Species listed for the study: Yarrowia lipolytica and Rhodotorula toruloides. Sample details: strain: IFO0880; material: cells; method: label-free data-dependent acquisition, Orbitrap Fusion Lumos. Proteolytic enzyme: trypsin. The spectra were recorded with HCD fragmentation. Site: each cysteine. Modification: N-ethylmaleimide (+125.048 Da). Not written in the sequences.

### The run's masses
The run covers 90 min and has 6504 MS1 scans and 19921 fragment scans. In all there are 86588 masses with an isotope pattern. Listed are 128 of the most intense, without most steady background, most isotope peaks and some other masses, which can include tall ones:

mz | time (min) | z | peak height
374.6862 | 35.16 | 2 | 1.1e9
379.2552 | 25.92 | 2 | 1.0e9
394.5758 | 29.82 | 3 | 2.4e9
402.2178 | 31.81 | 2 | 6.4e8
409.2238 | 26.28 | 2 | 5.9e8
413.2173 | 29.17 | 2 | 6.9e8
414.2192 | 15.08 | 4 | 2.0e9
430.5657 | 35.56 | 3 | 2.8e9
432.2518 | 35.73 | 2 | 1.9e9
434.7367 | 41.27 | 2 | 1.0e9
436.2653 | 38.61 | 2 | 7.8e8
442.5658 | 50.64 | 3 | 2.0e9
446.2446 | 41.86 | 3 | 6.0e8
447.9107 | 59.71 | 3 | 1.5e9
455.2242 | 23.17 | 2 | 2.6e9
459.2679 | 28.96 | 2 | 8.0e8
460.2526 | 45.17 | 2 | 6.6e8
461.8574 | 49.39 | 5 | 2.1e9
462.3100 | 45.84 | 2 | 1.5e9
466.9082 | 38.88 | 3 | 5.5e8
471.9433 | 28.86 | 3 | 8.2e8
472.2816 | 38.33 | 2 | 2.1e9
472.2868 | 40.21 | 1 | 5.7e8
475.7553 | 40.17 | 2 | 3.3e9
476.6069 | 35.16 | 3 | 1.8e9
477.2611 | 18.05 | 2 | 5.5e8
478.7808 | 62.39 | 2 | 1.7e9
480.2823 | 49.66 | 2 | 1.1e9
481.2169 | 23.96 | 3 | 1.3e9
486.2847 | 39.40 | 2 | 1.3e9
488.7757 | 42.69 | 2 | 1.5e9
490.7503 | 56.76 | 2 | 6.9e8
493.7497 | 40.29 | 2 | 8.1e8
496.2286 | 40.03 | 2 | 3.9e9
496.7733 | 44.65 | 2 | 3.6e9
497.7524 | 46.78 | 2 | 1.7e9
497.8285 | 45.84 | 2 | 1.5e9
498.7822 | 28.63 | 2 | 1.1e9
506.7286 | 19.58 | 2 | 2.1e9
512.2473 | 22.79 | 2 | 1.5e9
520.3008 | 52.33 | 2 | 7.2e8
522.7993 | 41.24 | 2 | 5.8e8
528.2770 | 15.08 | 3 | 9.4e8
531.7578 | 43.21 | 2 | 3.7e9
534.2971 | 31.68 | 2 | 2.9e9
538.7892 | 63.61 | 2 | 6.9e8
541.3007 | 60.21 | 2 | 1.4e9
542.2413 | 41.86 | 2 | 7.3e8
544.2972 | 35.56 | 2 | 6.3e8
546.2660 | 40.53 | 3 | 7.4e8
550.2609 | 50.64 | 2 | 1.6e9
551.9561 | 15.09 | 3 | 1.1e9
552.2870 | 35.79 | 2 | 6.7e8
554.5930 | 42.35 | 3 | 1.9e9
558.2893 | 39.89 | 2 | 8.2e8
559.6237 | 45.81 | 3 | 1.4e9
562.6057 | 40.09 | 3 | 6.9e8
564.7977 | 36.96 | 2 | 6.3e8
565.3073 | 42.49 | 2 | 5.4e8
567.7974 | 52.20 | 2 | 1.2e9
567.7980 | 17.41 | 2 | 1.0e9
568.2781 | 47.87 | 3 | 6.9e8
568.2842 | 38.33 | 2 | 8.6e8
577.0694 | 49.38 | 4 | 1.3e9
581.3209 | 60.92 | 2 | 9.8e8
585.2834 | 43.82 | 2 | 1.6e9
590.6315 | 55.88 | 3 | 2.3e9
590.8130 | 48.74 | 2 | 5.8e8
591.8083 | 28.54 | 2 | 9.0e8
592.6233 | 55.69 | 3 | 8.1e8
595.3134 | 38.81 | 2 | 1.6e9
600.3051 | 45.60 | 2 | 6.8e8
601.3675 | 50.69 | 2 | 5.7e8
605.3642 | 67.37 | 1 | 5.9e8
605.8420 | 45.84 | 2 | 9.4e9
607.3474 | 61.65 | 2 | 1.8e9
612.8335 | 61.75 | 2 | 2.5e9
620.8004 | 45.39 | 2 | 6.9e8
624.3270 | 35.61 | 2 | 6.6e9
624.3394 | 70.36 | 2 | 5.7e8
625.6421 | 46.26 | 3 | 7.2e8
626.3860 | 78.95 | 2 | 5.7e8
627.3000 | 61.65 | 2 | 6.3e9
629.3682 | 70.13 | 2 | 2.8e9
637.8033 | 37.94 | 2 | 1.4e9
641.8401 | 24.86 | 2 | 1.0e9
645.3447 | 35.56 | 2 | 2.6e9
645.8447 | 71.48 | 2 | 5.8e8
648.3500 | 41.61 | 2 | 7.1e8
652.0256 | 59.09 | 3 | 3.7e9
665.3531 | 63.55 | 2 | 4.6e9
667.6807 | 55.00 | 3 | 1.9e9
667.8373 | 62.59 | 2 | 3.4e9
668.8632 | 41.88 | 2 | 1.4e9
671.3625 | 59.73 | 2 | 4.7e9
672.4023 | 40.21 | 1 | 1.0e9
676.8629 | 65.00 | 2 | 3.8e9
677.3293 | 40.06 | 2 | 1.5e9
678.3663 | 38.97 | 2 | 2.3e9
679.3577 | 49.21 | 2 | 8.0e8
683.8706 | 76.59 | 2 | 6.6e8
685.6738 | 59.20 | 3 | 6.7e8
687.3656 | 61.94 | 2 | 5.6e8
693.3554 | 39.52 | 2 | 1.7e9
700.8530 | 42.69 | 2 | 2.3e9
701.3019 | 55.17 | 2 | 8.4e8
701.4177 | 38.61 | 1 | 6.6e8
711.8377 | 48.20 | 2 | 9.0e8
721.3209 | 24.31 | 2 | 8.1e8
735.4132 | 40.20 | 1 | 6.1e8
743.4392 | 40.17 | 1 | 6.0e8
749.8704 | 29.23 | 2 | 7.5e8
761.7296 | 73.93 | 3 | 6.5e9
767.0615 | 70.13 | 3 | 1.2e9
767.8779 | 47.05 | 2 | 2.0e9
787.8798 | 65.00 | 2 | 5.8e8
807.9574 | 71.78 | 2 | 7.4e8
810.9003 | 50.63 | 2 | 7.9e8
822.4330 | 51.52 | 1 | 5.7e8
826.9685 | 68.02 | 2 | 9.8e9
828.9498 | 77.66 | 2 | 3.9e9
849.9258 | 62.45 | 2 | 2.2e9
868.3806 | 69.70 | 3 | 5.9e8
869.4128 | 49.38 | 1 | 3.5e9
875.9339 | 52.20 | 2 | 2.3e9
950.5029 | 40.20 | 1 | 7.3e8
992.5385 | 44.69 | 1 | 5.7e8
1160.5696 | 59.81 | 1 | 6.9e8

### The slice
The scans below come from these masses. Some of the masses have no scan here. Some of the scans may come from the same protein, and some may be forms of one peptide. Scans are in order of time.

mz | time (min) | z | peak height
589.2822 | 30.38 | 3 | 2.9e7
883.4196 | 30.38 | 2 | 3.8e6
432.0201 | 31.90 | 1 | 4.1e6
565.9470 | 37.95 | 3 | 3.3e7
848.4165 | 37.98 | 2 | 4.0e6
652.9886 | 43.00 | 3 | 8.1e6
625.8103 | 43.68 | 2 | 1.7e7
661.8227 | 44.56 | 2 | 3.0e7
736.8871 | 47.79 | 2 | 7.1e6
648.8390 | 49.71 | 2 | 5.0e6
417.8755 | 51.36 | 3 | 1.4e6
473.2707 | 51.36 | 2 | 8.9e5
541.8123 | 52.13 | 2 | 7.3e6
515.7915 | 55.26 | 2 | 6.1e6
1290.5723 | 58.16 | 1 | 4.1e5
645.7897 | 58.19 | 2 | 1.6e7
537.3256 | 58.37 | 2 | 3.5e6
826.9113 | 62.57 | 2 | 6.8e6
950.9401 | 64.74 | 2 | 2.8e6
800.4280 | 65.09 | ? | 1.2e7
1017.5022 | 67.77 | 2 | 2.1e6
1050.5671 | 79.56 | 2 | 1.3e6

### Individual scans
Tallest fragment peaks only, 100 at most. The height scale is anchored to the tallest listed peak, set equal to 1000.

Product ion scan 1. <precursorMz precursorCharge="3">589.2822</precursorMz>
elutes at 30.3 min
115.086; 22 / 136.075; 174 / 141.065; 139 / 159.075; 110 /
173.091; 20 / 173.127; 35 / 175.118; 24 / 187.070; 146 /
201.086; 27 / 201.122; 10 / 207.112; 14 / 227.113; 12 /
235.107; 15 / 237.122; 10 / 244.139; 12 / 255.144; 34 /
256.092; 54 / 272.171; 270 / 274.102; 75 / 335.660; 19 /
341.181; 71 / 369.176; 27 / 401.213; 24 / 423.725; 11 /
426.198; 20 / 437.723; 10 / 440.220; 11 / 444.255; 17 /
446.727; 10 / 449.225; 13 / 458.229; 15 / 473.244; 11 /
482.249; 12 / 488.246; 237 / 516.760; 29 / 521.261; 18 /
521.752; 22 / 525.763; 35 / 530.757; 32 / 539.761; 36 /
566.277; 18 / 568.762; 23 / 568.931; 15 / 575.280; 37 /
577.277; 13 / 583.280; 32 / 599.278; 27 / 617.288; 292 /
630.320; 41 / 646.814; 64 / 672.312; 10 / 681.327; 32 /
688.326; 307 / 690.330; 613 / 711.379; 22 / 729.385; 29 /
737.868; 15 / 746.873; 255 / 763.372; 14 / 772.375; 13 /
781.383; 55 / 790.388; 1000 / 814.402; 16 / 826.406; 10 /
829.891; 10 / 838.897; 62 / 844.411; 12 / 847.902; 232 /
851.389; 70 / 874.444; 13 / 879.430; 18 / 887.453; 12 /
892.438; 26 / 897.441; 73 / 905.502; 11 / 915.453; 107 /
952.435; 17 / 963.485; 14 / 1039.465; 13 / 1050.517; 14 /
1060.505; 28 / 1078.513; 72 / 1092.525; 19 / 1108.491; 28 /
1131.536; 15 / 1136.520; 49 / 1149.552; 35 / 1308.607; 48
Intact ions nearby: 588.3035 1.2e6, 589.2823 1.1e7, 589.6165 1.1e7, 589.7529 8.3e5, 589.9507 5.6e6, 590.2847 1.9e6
Fragment ions: immonium Y (136.075), a(2) (159.075), internal-AE-CO (173.091), internal-SL-CO (173.127), y(1) (175.118), b(2) (187.070), internal-AE (201.086), internal-SL (201.122), internal-YA-CO (207.112), internal-YA (235.107), internal-SR (244.139), y(2)-NH3 (255.144), b(3)-H2O (256.092), y(2) (272.171), b(3) (274.102), y(6)-H2O 2+ (335.660), b(4)-H2O (369.176), y(3) (401.213), y(7) 2+ (426.198), internal-SLSR (444.255), b(9)-H2O 2+ (449.225), b(9) 2+ (458.229), y(4) (488.246), b(10)-H2O 2+ (530.757), b(10) 2+ (539.761), b(11)-H2O 2+ (566.277), y(10) 2+ (568.762), b(11) 2+ (575.280), parent-H2O 3+ (583.280), y(5)-H2O (599.278), y(5) (617.288), b(6) (630.320), y(11) 2+ (646.814), y(12)-H2O 2+ (681.327), y(6) (688.326), y(12) 2+ (690.330), y(13)-H2O 2+ (737.868), y(13) 2+ (746.873), y(14)-H2O 2+ (781.383), y(14) 2+ (790.388), b(8) (814.402), y(15)-H2O 2+ (838.897), y(15) 2+ (847.902), y(7) (851.389), a(9) (887.453), b(9)-H2O (897.441), b(9) (915.453), y(8) (952.435), y(9) (1039.465), a(10) (1050.517), b(10)-H2O (1060.505), b(10) (1078.513), b(11)-H2O (1131.536), y(10) (1136.520), b(11) (1149.552)
Sequence: ADSLSRPSTYAESEPR
Confidence: high, 99%
Not ruled out: nothing close
From: Carbonic anhydrase (RHTO0S_14e02124g, A0A061BHF2)

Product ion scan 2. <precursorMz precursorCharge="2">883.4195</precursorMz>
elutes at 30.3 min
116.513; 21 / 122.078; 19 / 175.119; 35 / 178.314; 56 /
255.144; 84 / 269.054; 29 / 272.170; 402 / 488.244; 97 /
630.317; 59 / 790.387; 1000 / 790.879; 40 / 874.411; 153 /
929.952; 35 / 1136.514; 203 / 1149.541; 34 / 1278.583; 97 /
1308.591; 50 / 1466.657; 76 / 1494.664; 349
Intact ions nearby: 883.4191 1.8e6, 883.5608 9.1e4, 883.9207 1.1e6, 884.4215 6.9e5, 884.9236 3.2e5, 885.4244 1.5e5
Same neutral mass as scan 1, at another charge and at about the same time. Shared peaks include scan 1's b(6), b(11), y(1), y(2), y(4), y(10) and y(14) 2+.
Fragment ions: y(1) (175.119), y(2)-NH3 (255.144), y(2) (272.170), y(4) (488.244), b(6) (630.317), y(14) 2+ (790.387), parent-H2O 2+ (874.411), y(10) (1136.514), b(11) (1149.541), b(12) (1278.583), b(14) (1494.664)
Sequence: ADSLSRPSTYAESEPR
Confidence: fairly high, 90%
Not ruled out: nothing close
From: Carbonic anhydrase (RHTO0S_14e02124g, A0A061BHF2)

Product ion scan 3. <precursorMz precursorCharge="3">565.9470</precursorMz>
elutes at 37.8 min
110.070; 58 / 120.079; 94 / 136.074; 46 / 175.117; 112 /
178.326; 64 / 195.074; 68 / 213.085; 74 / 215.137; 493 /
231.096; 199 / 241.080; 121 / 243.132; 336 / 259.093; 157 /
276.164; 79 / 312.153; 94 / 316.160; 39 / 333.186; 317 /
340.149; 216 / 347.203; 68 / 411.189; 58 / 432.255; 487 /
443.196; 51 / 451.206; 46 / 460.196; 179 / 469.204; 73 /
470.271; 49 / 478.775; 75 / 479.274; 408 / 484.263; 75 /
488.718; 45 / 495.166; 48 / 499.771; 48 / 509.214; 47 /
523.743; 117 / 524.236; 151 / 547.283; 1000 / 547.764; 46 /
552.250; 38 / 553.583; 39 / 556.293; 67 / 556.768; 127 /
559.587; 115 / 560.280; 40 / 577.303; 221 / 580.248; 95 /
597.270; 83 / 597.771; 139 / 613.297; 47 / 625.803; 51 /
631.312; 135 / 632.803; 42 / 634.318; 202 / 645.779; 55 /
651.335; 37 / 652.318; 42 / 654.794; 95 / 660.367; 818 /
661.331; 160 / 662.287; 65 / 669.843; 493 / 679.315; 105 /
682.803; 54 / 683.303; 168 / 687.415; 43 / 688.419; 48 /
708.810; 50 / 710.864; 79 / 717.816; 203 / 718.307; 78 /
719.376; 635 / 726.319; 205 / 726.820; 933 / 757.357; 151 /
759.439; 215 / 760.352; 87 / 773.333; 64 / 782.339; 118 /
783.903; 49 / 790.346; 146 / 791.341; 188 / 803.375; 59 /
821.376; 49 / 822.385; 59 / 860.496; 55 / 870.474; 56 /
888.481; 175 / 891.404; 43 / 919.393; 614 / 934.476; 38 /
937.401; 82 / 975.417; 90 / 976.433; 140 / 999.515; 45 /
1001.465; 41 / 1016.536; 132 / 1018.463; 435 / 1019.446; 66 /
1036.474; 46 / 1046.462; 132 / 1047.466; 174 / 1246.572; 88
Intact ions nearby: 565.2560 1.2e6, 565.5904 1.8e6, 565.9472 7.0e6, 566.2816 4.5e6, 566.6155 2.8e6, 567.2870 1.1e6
Fragment ions: immonium H (110.070), y(1) (175.117), a(2) (231.096), b(2)-H2O (241.080), b(2) (259.093), y(3)-NH3 (316.160), y(3) (333.186), b(3)-H2O (340.149), b(4)-H2O (411.189), y(4) (432.255), internal-ANHQ (451.206), b(8)-H2O 2+ (460.196), b(8) 2+ (469.204), y(9)-H2O 2+ (499.771), internal-NHQE (509.214), y(5) (547.283), parent-NH3 3+ (560.280), y(10) 2+ (577.303), y(11)-NH3 2+ (625.803), b(11) 2+ (632.803), y(11) 2+ (634.318), y(6) (660.367), y(12)-NH3 2+ (661.331), b(6)-H2O (662.287), y(12) 2+ (669.843), y(13)-NH3 2+ (710.864), y(13) 2+ (719.376), y(7) (759.439), y(14) 2+ (783.903), b(7)-H2O (790.346), b(7)-NH3 (791.341), y(8)-H2O (870.474), y(8) (888.481), b(8)-H2O (919.393), b(8) (937.401), y(9)-NH3 (999.515), y(9) (1016.536), b(9)-H2O (1018.463), b(9)-NH3 (1019.446), b(9) (1036.474), b(11)-H2O (1246.572)
Sequence: EEVANHQEVLDVSAR
Confidence: high, 99%
Not ruled out: nothing close
From: purine-nucleoside phosphorylase (AAT19DRAFT_16276, A0A2T0A691)

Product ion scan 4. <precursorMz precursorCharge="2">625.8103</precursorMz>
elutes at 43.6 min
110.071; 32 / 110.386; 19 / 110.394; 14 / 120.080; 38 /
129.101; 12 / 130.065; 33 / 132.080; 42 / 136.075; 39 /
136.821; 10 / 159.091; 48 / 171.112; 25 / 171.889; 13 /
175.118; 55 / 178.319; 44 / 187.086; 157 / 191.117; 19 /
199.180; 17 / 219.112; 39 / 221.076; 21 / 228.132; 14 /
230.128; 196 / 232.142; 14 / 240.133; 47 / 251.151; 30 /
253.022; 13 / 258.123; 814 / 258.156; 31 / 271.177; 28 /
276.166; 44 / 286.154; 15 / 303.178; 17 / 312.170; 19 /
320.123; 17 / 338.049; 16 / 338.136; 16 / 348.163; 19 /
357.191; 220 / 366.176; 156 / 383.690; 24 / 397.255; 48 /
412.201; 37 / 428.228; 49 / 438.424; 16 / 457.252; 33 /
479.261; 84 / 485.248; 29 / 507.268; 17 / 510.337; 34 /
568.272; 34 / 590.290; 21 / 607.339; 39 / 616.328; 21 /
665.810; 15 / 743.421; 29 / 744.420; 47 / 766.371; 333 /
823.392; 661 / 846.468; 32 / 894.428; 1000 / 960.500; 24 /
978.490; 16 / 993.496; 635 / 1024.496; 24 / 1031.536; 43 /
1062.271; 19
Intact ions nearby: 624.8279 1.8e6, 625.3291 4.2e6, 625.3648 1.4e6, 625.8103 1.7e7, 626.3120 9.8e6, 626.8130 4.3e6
Fragment ions: immonium Y (136.075), immonium W (159.091), internal-VA (171.112), y(1) (175.118), internal-VAG (228.132), a(2) (230.128), b(2) (258.123), y(2)-H2O (258.156), y(2) (276.166), internal-WV (286.154), b(3) (357.191), y(6) 2+ (383.690), y(7) 2+ (412.201), b(4) (428.228), a(5) (457.252), b(5) (485.248), y(4) (568.272), y(10) 2+ (590.290), y(6) (766.371), y(7) (823.392), y(8) (894.428), y(9) (993.496)
Sequence: AWVAGPTYETR
Confidence: high, 99%
Not ruled out: nothing close
From: purine-nucleoside phosphorylase (AAT19DRAFT_16276, A0A2T0A691)

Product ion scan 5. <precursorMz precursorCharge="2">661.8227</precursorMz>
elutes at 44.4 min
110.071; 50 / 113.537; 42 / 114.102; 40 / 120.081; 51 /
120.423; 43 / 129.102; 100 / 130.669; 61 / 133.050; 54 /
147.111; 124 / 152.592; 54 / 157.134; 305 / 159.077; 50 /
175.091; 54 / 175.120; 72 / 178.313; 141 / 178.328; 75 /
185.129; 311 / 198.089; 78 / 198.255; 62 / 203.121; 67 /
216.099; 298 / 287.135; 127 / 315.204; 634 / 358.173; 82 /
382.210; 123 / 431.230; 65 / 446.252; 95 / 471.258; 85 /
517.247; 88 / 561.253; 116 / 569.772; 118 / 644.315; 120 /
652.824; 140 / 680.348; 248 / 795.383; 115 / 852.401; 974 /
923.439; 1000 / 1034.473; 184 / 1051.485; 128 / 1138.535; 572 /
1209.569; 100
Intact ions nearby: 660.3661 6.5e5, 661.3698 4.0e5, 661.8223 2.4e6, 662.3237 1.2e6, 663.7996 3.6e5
Fragment ions: immonium F (120.081), y(1)-H2O (129.102), y(1) (147.111), a(2) (157.134), internal-AS (159.077), b(2) (185.129), internal-SQ-H2O (198.089), internal-SQ (216.099), internal-ASQ (287.135), y(3) (315.204), internal-ASQA (358.173), b(4)-H2O (382.210), y(4) (446.252), b(5) (471.258), y(10)-H2O 2+ (517.247), y(11)-NH3 2+ (561.253), y(11) 2+ (569.772), parent-H2O 2+ (652.824), y(6) (680.348), y(7) (795.383), y(8) (852.401), y(9) (923.439), y(10)-NH3 (1034.473), y(10) (1051.485), y(11) (1138.535), y(12) (1209.569)
Sequence: LASQAGDFSMPAK
Confidence: high, 99%
Not ruled out: nothing close
From: BY PROTMAP: gi|472585985|gb|EMS23527.1| acyl-CoA thioester hydrolase [Rhodosporidium toruloides NP11] gi|647395616|emb|CDR37178.1| RHTO0S02e11628g1_1 [Rhodosporidium toruloides] (FGENESH: predicted gene_1.82, A0A0K3CAP5)

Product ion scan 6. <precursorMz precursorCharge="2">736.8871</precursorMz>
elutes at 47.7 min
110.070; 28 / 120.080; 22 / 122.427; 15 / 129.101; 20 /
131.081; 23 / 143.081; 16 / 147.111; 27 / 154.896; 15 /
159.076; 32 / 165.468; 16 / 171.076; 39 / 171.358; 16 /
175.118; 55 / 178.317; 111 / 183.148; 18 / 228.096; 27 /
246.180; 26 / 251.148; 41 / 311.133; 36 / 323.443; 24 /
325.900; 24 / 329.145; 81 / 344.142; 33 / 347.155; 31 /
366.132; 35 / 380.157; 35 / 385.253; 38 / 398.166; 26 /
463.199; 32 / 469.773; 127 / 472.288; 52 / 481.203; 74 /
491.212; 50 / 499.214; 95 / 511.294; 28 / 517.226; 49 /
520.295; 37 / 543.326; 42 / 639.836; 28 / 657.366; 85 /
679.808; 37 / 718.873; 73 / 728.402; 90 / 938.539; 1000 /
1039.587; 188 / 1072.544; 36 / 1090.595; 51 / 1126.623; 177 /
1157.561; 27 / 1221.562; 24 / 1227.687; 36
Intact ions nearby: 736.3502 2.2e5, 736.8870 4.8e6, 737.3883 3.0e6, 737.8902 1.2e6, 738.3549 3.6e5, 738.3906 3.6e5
Fragment ions: a(2) (131.081), b(2) (159.076), y(1) (175.118), b(3)-H2O (228.096), b(4)-H2O (329.145), b(4) (347.155), y(3) (385.253), y(9) 2+ (469.773), y(4) (472.288), y(10)-H2O 2+ (511.294), b(6)-H2O (517.226), y(10) 2+ (520.295), y(5) (543.326), y(6) (657.366), y(7) (728.402), y(9) (938.539), y(10) (1039.587), y(11) (1126.623)
Sequence: ASSTSTPLANASPLR
Confidence: high, 99%
Not ruled out: nothing close
From: BY PROTMAP: gi|342319618|gb|EGU11565.1| Proteophosphoglycan ppg4 [Rhodotorula glutinis ATCC 204091] (FGENESH: predicted gene_6.114, A0A0K3CJJ5)

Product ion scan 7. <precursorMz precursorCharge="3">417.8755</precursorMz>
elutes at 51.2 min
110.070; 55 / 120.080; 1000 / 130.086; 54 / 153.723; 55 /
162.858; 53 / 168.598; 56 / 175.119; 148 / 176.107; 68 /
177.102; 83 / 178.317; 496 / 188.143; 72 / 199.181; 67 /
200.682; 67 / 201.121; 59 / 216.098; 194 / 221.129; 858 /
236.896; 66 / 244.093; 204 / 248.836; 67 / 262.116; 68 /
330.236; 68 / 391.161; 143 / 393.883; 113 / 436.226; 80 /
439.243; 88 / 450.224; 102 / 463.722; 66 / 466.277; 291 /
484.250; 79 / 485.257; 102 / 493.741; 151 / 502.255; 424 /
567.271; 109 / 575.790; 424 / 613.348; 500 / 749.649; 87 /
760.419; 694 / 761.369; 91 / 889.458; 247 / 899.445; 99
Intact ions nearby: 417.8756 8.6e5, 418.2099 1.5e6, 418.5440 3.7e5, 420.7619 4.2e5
Fragment ions: immonium F (120.080), y(1)-NH3 (130.086), internal-NE-CO (216.098), a(2) (221.129), internal-NE (244.093), internal-FNE (391.161), y(6)-H2O 2+ (436.226), y(3) (466.277), y(7)-NH3 2+ (493.741), y(7) 2+ (502.255), y(8)-NH3 2+ (567.271), y(8) 2+ (575.790), y(4) (613.348), y(5) (760.419), y(6) (889.458)
Sequence: TFNEFFYRK
Confidence: high, 98%
Not ruled out: nothing close
From: Phosphatidylserine decarboxylase proenzyme 2 (PSD2, A0A2S9ZWU2)

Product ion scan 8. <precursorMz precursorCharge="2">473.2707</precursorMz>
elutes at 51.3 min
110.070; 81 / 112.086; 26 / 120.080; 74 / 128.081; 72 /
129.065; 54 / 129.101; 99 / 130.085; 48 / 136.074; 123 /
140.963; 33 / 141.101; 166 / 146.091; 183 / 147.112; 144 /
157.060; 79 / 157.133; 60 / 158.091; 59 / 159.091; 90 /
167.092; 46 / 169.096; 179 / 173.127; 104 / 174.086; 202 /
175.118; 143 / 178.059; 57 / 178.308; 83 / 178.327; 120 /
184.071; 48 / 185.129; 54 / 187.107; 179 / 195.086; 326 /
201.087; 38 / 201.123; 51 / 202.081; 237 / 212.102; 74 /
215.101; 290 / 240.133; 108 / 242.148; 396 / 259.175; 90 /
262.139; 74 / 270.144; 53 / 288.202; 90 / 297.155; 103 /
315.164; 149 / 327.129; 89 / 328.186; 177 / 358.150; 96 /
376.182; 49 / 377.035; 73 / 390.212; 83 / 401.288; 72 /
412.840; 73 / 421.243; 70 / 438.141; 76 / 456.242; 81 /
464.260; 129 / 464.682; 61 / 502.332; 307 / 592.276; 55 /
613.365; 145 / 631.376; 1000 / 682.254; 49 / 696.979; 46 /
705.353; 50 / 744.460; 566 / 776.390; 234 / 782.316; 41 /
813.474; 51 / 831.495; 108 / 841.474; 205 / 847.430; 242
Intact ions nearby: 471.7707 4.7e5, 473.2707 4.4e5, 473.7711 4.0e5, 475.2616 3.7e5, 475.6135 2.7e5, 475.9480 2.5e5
Fragment ions: immonium R-NH3 (112.086), y(1)-NH3 (158.091), a(2) (174.086), y(1) (175.118), b(2)-H2O (184.071), b(2) (202.081), y(2) (288.202), b(3)-H2O (297.155), b(3) (315.164), y(3) (401.288), parent-H2O 2+ (464.260), y(4) (502.332), y(5)-H2O (613.365), y(5) (631.376), y(6) (744.460), y(7)-H2O (813.474), y(7) (831.495)
Sequence: NSIETLIR
Confidence: high, 99%
Not ruled out: nothing close
From: Phosphatidylserine decarboxylase proenzyme 2 (PSD2, A0A2S9ZWU2)

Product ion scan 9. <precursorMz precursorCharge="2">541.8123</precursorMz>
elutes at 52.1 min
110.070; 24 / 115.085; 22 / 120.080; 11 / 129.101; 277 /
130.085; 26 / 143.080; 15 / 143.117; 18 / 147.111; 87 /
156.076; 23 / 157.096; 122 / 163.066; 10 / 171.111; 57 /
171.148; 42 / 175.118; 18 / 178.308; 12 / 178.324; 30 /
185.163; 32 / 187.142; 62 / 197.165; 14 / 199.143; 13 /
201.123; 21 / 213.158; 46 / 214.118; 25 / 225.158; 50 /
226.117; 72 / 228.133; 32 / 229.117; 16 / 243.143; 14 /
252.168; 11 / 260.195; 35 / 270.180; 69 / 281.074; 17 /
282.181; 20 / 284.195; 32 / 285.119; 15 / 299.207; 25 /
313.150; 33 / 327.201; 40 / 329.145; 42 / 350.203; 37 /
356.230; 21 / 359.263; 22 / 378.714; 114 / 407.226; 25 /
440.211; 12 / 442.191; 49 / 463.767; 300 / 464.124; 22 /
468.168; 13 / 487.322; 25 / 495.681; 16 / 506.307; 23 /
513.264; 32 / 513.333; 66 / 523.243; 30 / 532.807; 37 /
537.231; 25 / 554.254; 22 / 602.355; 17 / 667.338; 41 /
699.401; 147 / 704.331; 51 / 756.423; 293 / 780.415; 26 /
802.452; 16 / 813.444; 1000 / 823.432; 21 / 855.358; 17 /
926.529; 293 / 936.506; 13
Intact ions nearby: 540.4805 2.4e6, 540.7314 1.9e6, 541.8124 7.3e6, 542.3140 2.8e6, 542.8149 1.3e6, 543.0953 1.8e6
Fragment ions: a(2) (129.101), y(1)-NH3 (130.085), internal-LG-CO (143.117), y(1) (147.111), b(2) (157.096), internal-LG (171.111), internal-VL-CO (185.163), internal-VL (213.158), internal-QV (228.133), b(3)-H2O (252.168), y(2) (260.195), b(3) (270.180), a(4) (299.207), b(4) (327.201), y(6) 2+ (350.203), y(3) (359.263), y(7) 2+ (378.714), y(8) 2+ (407.226), internal-PDQV (440.211), y(9) 2+ (463.767), y(4) (487.322), parent-H2O 2+ (532.807), y(5) (602.355), y(6) (699.401), y(7) (756.423), y(8) (813.444), b(9) (823.432), y(9) (926.529), b(10) (936.506)
Sequence: GVLGGPDQVLK
Confidence: high, 99%
Not ruled out: nothing close
From: BY PROTMAP: gi|342319618|gb|EGU11565.1| Proteophosphoglycan ppg4 [Rhodotorula glutinis ATCC 204091] (FGENESH: predicted gene_6.114, A0A0K3CJJ5)

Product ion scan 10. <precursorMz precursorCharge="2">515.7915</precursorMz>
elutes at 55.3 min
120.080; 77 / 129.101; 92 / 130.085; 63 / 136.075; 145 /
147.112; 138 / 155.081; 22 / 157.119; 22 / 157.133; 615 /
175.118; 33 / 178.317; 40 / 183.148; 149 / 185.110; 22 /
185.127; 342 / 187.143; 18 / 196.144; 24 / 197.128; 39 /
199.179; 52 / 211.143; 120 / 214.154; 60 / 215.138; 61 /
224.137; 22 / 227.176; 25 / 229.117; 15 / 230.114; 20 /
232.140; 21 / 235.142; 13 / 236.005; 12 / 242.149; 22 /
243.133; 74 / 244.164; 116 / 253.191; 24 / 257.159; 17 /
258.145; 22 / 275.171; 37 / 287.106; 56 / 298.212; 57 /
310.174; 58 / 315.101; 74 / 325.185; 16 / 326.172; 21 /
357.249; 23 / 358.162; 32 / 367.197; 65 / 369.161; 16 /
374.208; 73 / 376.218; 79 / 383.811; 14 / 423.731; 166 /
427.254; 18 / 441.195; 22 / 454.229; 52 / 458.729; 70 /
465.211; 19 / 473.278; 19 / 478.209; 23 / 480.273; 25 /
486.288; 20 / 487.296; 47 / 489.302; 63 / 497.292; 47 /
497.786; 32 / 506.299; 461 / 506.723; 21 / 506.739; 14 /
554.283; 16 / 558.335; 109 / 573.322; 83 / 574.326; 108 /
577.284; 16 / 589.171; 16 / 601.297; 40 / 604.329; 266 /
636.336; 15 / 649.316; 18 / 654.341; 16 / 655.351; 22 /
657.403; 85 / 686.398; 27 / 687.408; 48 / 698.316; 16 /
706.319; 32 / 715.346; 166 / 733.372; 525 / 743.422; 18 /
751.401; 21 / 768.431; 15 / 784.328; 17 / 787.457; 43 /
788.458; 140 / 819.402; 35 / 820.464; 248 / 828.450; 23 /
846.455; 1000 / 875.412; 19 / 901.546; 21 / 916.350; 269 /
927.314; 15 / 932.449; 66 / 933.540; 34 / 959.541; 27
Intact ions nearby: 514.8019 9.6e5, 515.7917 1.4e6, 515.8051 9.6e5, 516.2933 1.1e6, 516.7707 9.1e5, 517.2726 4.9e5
Fragment ions: y(1)-H2O (129.101), y(1)-NH3 (130.085), y(1) (147.112), a(2) (157.133), b(2) (185.127), internal-LT-CO (187.143), internal-LT-H2O (197.128), internal-LL-CO (199.179), internal-LT (215.138), internal-LL (227.176), internal-DL (229.117), internal-TQ (230.114), internal-LE (243.133), y(2)-H2O (257.159), y(2)-NH3 (258.145), y(2) (275.171), b(3) (298.212), internal-LED (358.162), y(3) (376.218), y(7) 2+ (423.731), b(4) (427.254), y(8) 2+ (480.273), y(4) (489.302), y(5) (604.329), y(6) (733.372), y(7)-H2O (828.450), y(7) (846.455), y(8) (959.541)
Sequence: ALLEDLTQK
Confidence: high, 99%
Not ruled out: nothing close
From: Kinase (FGENESH: predicted gene_3.447, A0A0K3CC57)
Likely also present: QLTLSELPK/2 at m/z 514.80, with b(2) (242.149), y(2) (244.164), y(3) (357.249), y(4) (486.288), y(5) (573.322), y(7) (787.457)

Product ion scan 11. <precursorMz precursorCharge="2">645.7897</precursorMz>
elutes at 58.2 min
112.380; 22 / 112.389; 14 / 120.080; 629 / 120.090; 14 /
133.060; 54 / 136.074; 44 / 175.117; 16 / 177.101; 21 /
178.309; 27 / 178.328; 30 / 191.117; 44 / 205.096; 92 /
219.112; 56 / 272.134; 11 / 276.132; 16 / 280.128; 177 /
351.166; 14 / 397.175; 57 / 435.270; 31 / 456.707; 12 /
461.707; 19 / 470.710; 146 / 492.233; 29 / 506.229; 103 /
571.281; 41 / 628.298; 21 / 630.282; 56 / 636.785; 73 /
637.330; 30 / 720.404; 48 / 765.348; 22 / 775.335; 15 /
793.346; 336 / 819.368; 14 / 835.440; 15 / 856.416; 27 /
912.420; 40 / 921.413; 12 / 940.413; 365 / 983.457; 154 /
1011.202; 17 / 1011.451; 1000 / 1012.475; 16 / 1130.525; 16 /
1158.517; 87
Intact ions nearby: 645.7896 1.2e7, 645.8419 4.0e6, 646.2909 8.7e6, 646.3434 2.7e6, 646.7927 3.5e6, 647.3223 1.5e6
Fragment ions: immonium F (120.080), y(2) (133.060), immonium Y (136.074), internal-FG-CO (177.101), internal-FA-CO (191.117), internal-FG (205.096), internal-FA (219.112), internal-AFG (276.132), y(3) (280.128), y(4) (351.166), b(7) 2+ (397.175), b(8)-H2O 2+ (461.707), b(8) 2+ (470.710), b(9) 2+ (506.229), b(6) (630.282), parent-H2O 2+ (636.785), a(7) (765.348), b(7)-H2O (775.335), b(7) (793.346), y(8) (819.368), a(8) (912.420), b(8) (940.413), a(9) (983.457), b(9) (1011.451), a(10) (1130.525), b(10) (1158.517)
Sequence: RGEETGYFAFGG
Confidence: high, 99%
Not ruled out: nothing close
From: Phosphatidylserine decarboxylase proenzyme 2 (PSD2, A0A2S9ZWU2)

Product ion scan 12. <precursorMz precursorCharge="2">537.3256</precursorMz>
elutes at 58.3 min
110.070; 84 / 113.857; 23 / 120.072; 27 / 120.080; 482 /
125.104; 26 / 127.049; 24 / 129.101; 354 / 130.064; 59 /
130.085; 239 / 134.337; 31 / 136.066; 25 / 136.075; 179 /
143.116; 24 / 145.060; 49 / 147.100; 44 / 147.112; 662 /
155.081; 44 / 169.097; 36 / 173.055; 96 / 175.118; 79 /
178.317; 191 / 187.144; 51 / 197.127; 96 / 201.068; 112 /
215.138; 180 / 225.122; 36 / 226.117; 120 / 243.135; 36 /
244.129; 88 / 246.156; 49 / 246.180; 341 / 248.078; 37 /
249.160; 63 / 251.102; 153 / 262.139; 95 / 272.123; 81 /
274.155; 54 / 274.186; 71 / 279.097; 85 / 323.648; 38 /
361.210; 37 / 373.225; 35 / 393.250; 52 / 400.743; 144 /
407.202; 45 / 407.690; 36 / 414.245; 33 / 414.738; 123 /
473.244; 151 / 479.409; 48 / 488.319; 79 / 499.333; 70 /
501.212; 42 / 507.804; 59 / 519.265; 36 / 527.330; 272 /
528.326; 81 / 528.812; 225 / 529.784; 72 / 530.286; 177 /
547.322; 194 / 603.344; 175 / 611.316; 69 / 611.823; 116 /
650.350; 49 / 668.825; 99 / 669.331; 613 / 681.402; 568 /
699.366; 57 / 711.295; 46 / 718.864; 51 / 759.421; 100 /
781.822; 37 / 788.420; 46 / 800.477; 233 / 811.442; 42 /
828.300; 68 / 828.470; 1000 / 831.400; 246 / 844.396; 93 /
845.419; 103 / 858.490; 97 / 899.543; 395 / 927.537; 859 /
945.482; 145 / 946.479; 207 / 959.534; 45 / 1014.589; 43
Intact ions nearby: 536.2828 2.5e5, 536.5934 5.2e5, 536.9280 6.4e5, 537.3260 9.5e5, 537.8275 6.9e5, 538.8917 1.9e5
Fragment ions: immonium F (120.080), y(1)-H2O (129.101), y(1)-NH3 (130.085), y(1) (147.112), internal-PG (155.081), y(2) (246.180), y(3) (393.250), b(4) (414.245), b(8) 2+ (414.738), a(5) (499.333), b(5) (527.330), parent-NH3 2+ (528.812), y(5) (547.322), b(7) (681.402), a(8) (800.477), b(8)-NH3 (811.442), b(8) (828.470), a(9) (899.543), b(9) (927.537)
Sequence: RGLSLPGFVK
Confidence: medium, 70%
Not ruled out: nothing close
From: Phosphatidylserine decarboxylase proenzyme 2 (PSD2, A0A2S9ZWU2), if the peptide is right
Likely also present: DGVDYITGHAAFVDK/3 at m/z 536.59, with b(2) (173.055), y(2) (262.139), b(3) (272.123), y(3) (361.210), y(6) (650.350), y(9) (945.482)

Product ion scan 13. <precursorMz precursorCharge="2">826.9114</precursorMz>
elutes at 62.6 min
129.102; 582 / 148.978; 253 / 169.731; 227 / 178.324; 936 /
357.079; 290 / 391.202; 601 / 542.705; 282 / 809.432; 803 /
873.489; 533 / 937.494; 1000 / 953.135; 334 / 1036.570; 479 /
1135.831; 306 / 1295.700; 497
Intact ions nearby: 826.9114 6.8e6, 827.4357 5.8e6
Fragment ions: y(1)-H2O (129.102), y(3) (391.202), y(7) (809.432), y(9)-CH4SO (873.489), y(9) (937.494)
Sequence: TSEDLAVGAVAFTPM[Oxidation]K
Confidence: low, 60%
Not ruled out: nothing close
From: BY PROTMAP: gi|472585471|gb|EMS23025.1| acetyltransferase GNAT family [Rhodosporidium toruloides NP11] gi|647399415|emb|CDR44166.1| RHTO0S09e00760g1_1 [Rhodosporidium toruloides] (FGENESH: predicted gene_11.304, A0A0K3CMN7), if the peptide is right

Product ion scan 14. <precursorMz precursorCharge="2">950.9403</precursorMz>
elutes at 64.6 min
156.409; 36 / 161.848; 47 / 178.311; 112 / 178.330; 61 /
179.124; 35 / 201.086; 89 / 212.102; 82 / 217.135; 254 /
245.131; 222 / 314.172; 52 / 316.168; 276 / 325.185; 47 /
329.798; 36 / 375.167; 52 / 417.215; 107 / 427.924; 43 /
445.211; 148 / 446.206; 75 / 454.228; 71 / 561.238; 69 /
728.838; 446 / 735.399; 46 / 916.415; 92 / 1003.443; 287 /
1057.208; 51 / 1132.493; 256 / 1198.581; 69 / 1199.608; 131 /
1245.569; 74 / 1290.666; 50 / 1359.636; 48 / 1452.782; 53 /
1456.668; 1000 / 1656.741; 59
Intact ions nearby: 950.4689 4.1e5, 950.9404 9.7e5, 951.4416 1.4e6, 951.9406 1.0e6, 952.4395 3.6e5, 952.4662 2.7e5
Fragment ions: internal-AE (201.086), internal-PN (212.102), a(2) (217.135), b(2) (245.131), internal-LAE (314.172), b(3) (316.168), internal-PNL (325.185), y(2) (375.167), a(4) (417.215), b(4) (445.211), y(3) (446.206), internal-EPNL (454.228), y(4) (561.238), y(13) 2+ (728.838), y(8) (916.415), y(9) (1003.443), y(10) (1132.493), y(11) (1245.569), y(12) (1359.636), y(13) (1456.668), y(15) (1656.741)
Sequence: MLAEPNLESGANIDACK
Confidence: high, 99%
Not ruled out: nothing close
From: E2 ubiquitin-conjugating enzyme (Rt10032_c06g2679, A0A511KEB2)

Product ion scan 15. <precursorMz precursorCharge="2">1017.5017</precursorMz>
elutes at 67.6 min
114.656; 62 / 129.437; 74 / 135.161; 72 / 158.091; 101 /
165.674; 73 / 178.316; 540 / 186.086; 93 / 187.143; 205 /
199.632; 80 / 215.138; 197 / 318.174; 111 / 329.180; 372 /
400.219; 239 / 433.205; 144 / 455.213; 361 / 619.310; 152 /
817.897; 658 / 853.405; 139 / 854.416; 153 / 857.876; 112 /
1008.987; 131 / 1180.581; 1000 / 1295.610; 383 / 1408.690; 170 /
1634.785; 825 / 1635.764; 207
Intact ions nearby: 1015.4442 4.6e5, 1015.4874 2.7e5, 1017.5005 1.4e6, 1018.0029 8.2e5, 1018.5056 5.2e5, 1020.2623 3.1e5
Fragment ions: internal-NA-CO (158.091), internal-NA (186.086), a(2) (187.143), b(2) (215.138), y(3) (318.174), b(3) (329.180), b(4) (400.219), y(4) (433.205), internal-PELD (455.213), y(6) (619.310), y(15) 2+ (817.897), y(16) 2+ (853.405), b(8) (854.416), parent-NH3 2+ (1008.987), y(11) (1180.581), y(12) (1295.610), y(13) (1408.690), y(15) (1634.785)
Sequence: TINAPELDPSYTLSVDGNK
Confidence: high, 99%
Not ruled out: nothing close
From: RHTO0S03e07624g1_1 (RHTO0S_03e07624g, A0A061AL15)

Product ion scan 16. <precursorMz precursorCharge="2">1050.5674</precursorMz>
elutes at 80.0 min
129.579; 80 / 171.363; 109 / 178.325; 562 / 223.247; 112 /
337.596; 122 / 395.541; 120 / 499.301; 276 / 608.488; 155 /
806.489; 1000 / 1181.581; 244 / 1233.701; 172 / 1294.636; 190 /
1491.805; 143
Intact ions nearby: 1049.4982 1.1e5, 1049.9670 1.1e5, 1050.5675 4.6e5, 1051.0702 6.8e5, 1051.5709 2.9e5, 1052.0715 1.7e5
Fragment ions: y(4) (499.301), y(7) (806.489), b(11) (1181.581), y(11) (1233.701), b(12) (1294.636), y(13) (1491.805)
Sequence: APVVELEEGEQLPPLPQVR
Confidence: fairly high, 90%
Not ruled out: nothing close
From: BY PROTMAP: gi|472585985|gb|EMS23527.1| acyl-CoA thioester hydrolase [Rhodosporidium toruloides NP11] gi|647395616|emb|CDR37178.1| RHTO0S02e11628g1_1 [Rhodosporidium toruloides] (FGENESH: predicted gene_1.82, A0A0K3CAP5)

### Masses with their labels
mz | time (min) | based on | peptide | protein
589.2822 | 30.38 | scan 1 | ADSLSRPSTYAESEPR | Carbonic anhydrase (A0A061BHF2)
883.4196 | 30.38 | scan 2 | ADSLSRPSTYAESEPR | Carbonic anhydrase (A0A061BHF2)
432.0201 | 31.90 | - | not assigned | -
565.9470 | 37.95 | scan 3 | EEVANHQEVLDVSAR | purine-nucleoside phosphorylase (A0A2T0A691)
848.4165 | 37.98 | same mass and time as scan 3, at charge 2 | EEVANHQEVLDVSAR | purine-nucleoside phosphorylase (A0A2T0A691)
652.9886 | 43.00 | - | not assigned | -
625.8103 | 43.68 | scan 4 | AWVAGPTYETR | purine-nucleoside phosphorylase (A0A2T0A691)
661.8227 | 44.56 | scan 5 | LASQAGDFSMPAK | BY PROTMAP: gi|472585985|gb|EMS23527.1| acyl-CoA thioester hydrolase [Rhodosporidium toruloides NP11] gi|647395616|emb|CDR37178.1| RHTO0S02e11628g1_1 [Rhodosporidium toruloides] (A0A0K3CAP5)
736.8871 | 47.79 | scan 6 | ASSTSTPLANASPLR | BY PROTMAP: gi|342319618|gb|EGU11565.1| Proteophosphoglycan ppg4 [Rhodotorula glutinis ATCC 204091] (A0A0K3CJJ5)
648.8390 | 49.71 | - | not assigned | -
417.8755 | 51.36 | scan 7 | TFNEFFYRK | PSD2
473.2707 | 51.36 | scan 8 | NSIETLIR | PSD2
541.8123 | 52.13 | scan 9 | GVLGGPDQVLK | BY PROTMAP: gi|342319618|gb|EGU11565.1| Proteophosphoglycan ppg4 [Rhodotorula glutinis ATCC 204091] (A0A0K3CJJ5)
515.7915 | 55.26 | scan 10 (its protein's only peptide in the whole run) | ALLEDLTQK | Kinase (A0A0K3CC57) (rests on one peptide)
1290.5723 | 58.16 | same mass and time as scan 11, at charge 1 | RGEETGYFAFGG | PSD2
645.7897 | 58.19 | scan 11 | RGEETGYFAFGG | PSD2
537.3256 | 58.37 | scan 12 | RGLSLPGFVK (uncertain) | PSD2, if the peptide is right
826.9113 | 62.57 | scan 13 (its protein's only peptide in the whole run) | TSEDLAVGAVAFTPM[Oxidation]K (uncertain) | BY PROTMAP: gi|472585471|gb|EMS23025.1| acetyltransferase GNAT family [Rhodosporidium toruloides NP11] gi|647399415|emb|CDR44166.1| RHTO0S09e00760g1_1 [Rhodosporidium toruloides] (A0A0K3CMN7), if the peptide is right (rests on one peptide)
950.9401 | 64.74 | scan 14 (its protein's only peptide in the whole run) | MLAEPNLESGANIDACK | E2 ubiquitin-conjugating enzyme (A0A511KEB2) (rests on one peptide)
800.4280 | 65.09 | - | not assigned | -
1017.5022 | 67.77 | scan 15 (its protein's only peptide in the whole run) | TINAPELDPSYTLSVDGNK | RHTO0S03e07624g1_1 (A0A061AL15) (rests on one peptide)
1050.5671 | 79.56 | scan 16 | APVVELEEGEQLPPLPQVR | BY PROTMAP: gi|472585985|gb|EMS23527.1| acyl-CoA thioester hydrolase [Rhodosporidium toruloides NP11] gi|647395616|emb|CDR37178.1| RHTO0S02e11628g1_1 [Rhodosporidium toruloides] (A0A0K3CAP5)

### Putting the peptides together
- Scans 3 and 4: 2 peptides of purine-nucleoside phosphorylase (AAT19DRAFT_16276, A0A2T0A691). These scans cover residues 240-250 and 369-383 of its 414 residues.
- Scans 5 and 16: 2 peptides of BY PROTMAP: gi|472585985|gb|EMS23527.1| acyl-CoA thioester hydrolase [Rhodosporidium toruloides NP11] gi|647395616|emb|CDR37178.1| RHTO0S02e11628g1_1 [Rhodosporidium toruloides] (FGENESH: predicted gene_1.82, A0A0K3CAP5). These scans cover residues 90-102 and 115-133 of its 500 residues.
- Scans 6 and 9: 2 peptides of BY PROTMAP: gi|342319618|gb|EGU11565.1| Proteophosphoglycan ppg4 [Rhodotorula glutinis ATCC 204091] (FGENESH: predicted gene_6.114, A0A0K3CJJ5). These scans cover residues 548-562 and 625-635 of its 672 residues.
- Scans 7, 8 and 11: 3 peptides of Phosphatidylserine decarboxylase proenzyme 2 (PSD2, A0A2S9ZWU2). These scans cover residues 1037-1045, 1200-1211 and 1235-1242 of its 1253 residues. Scan 12 may belong here too.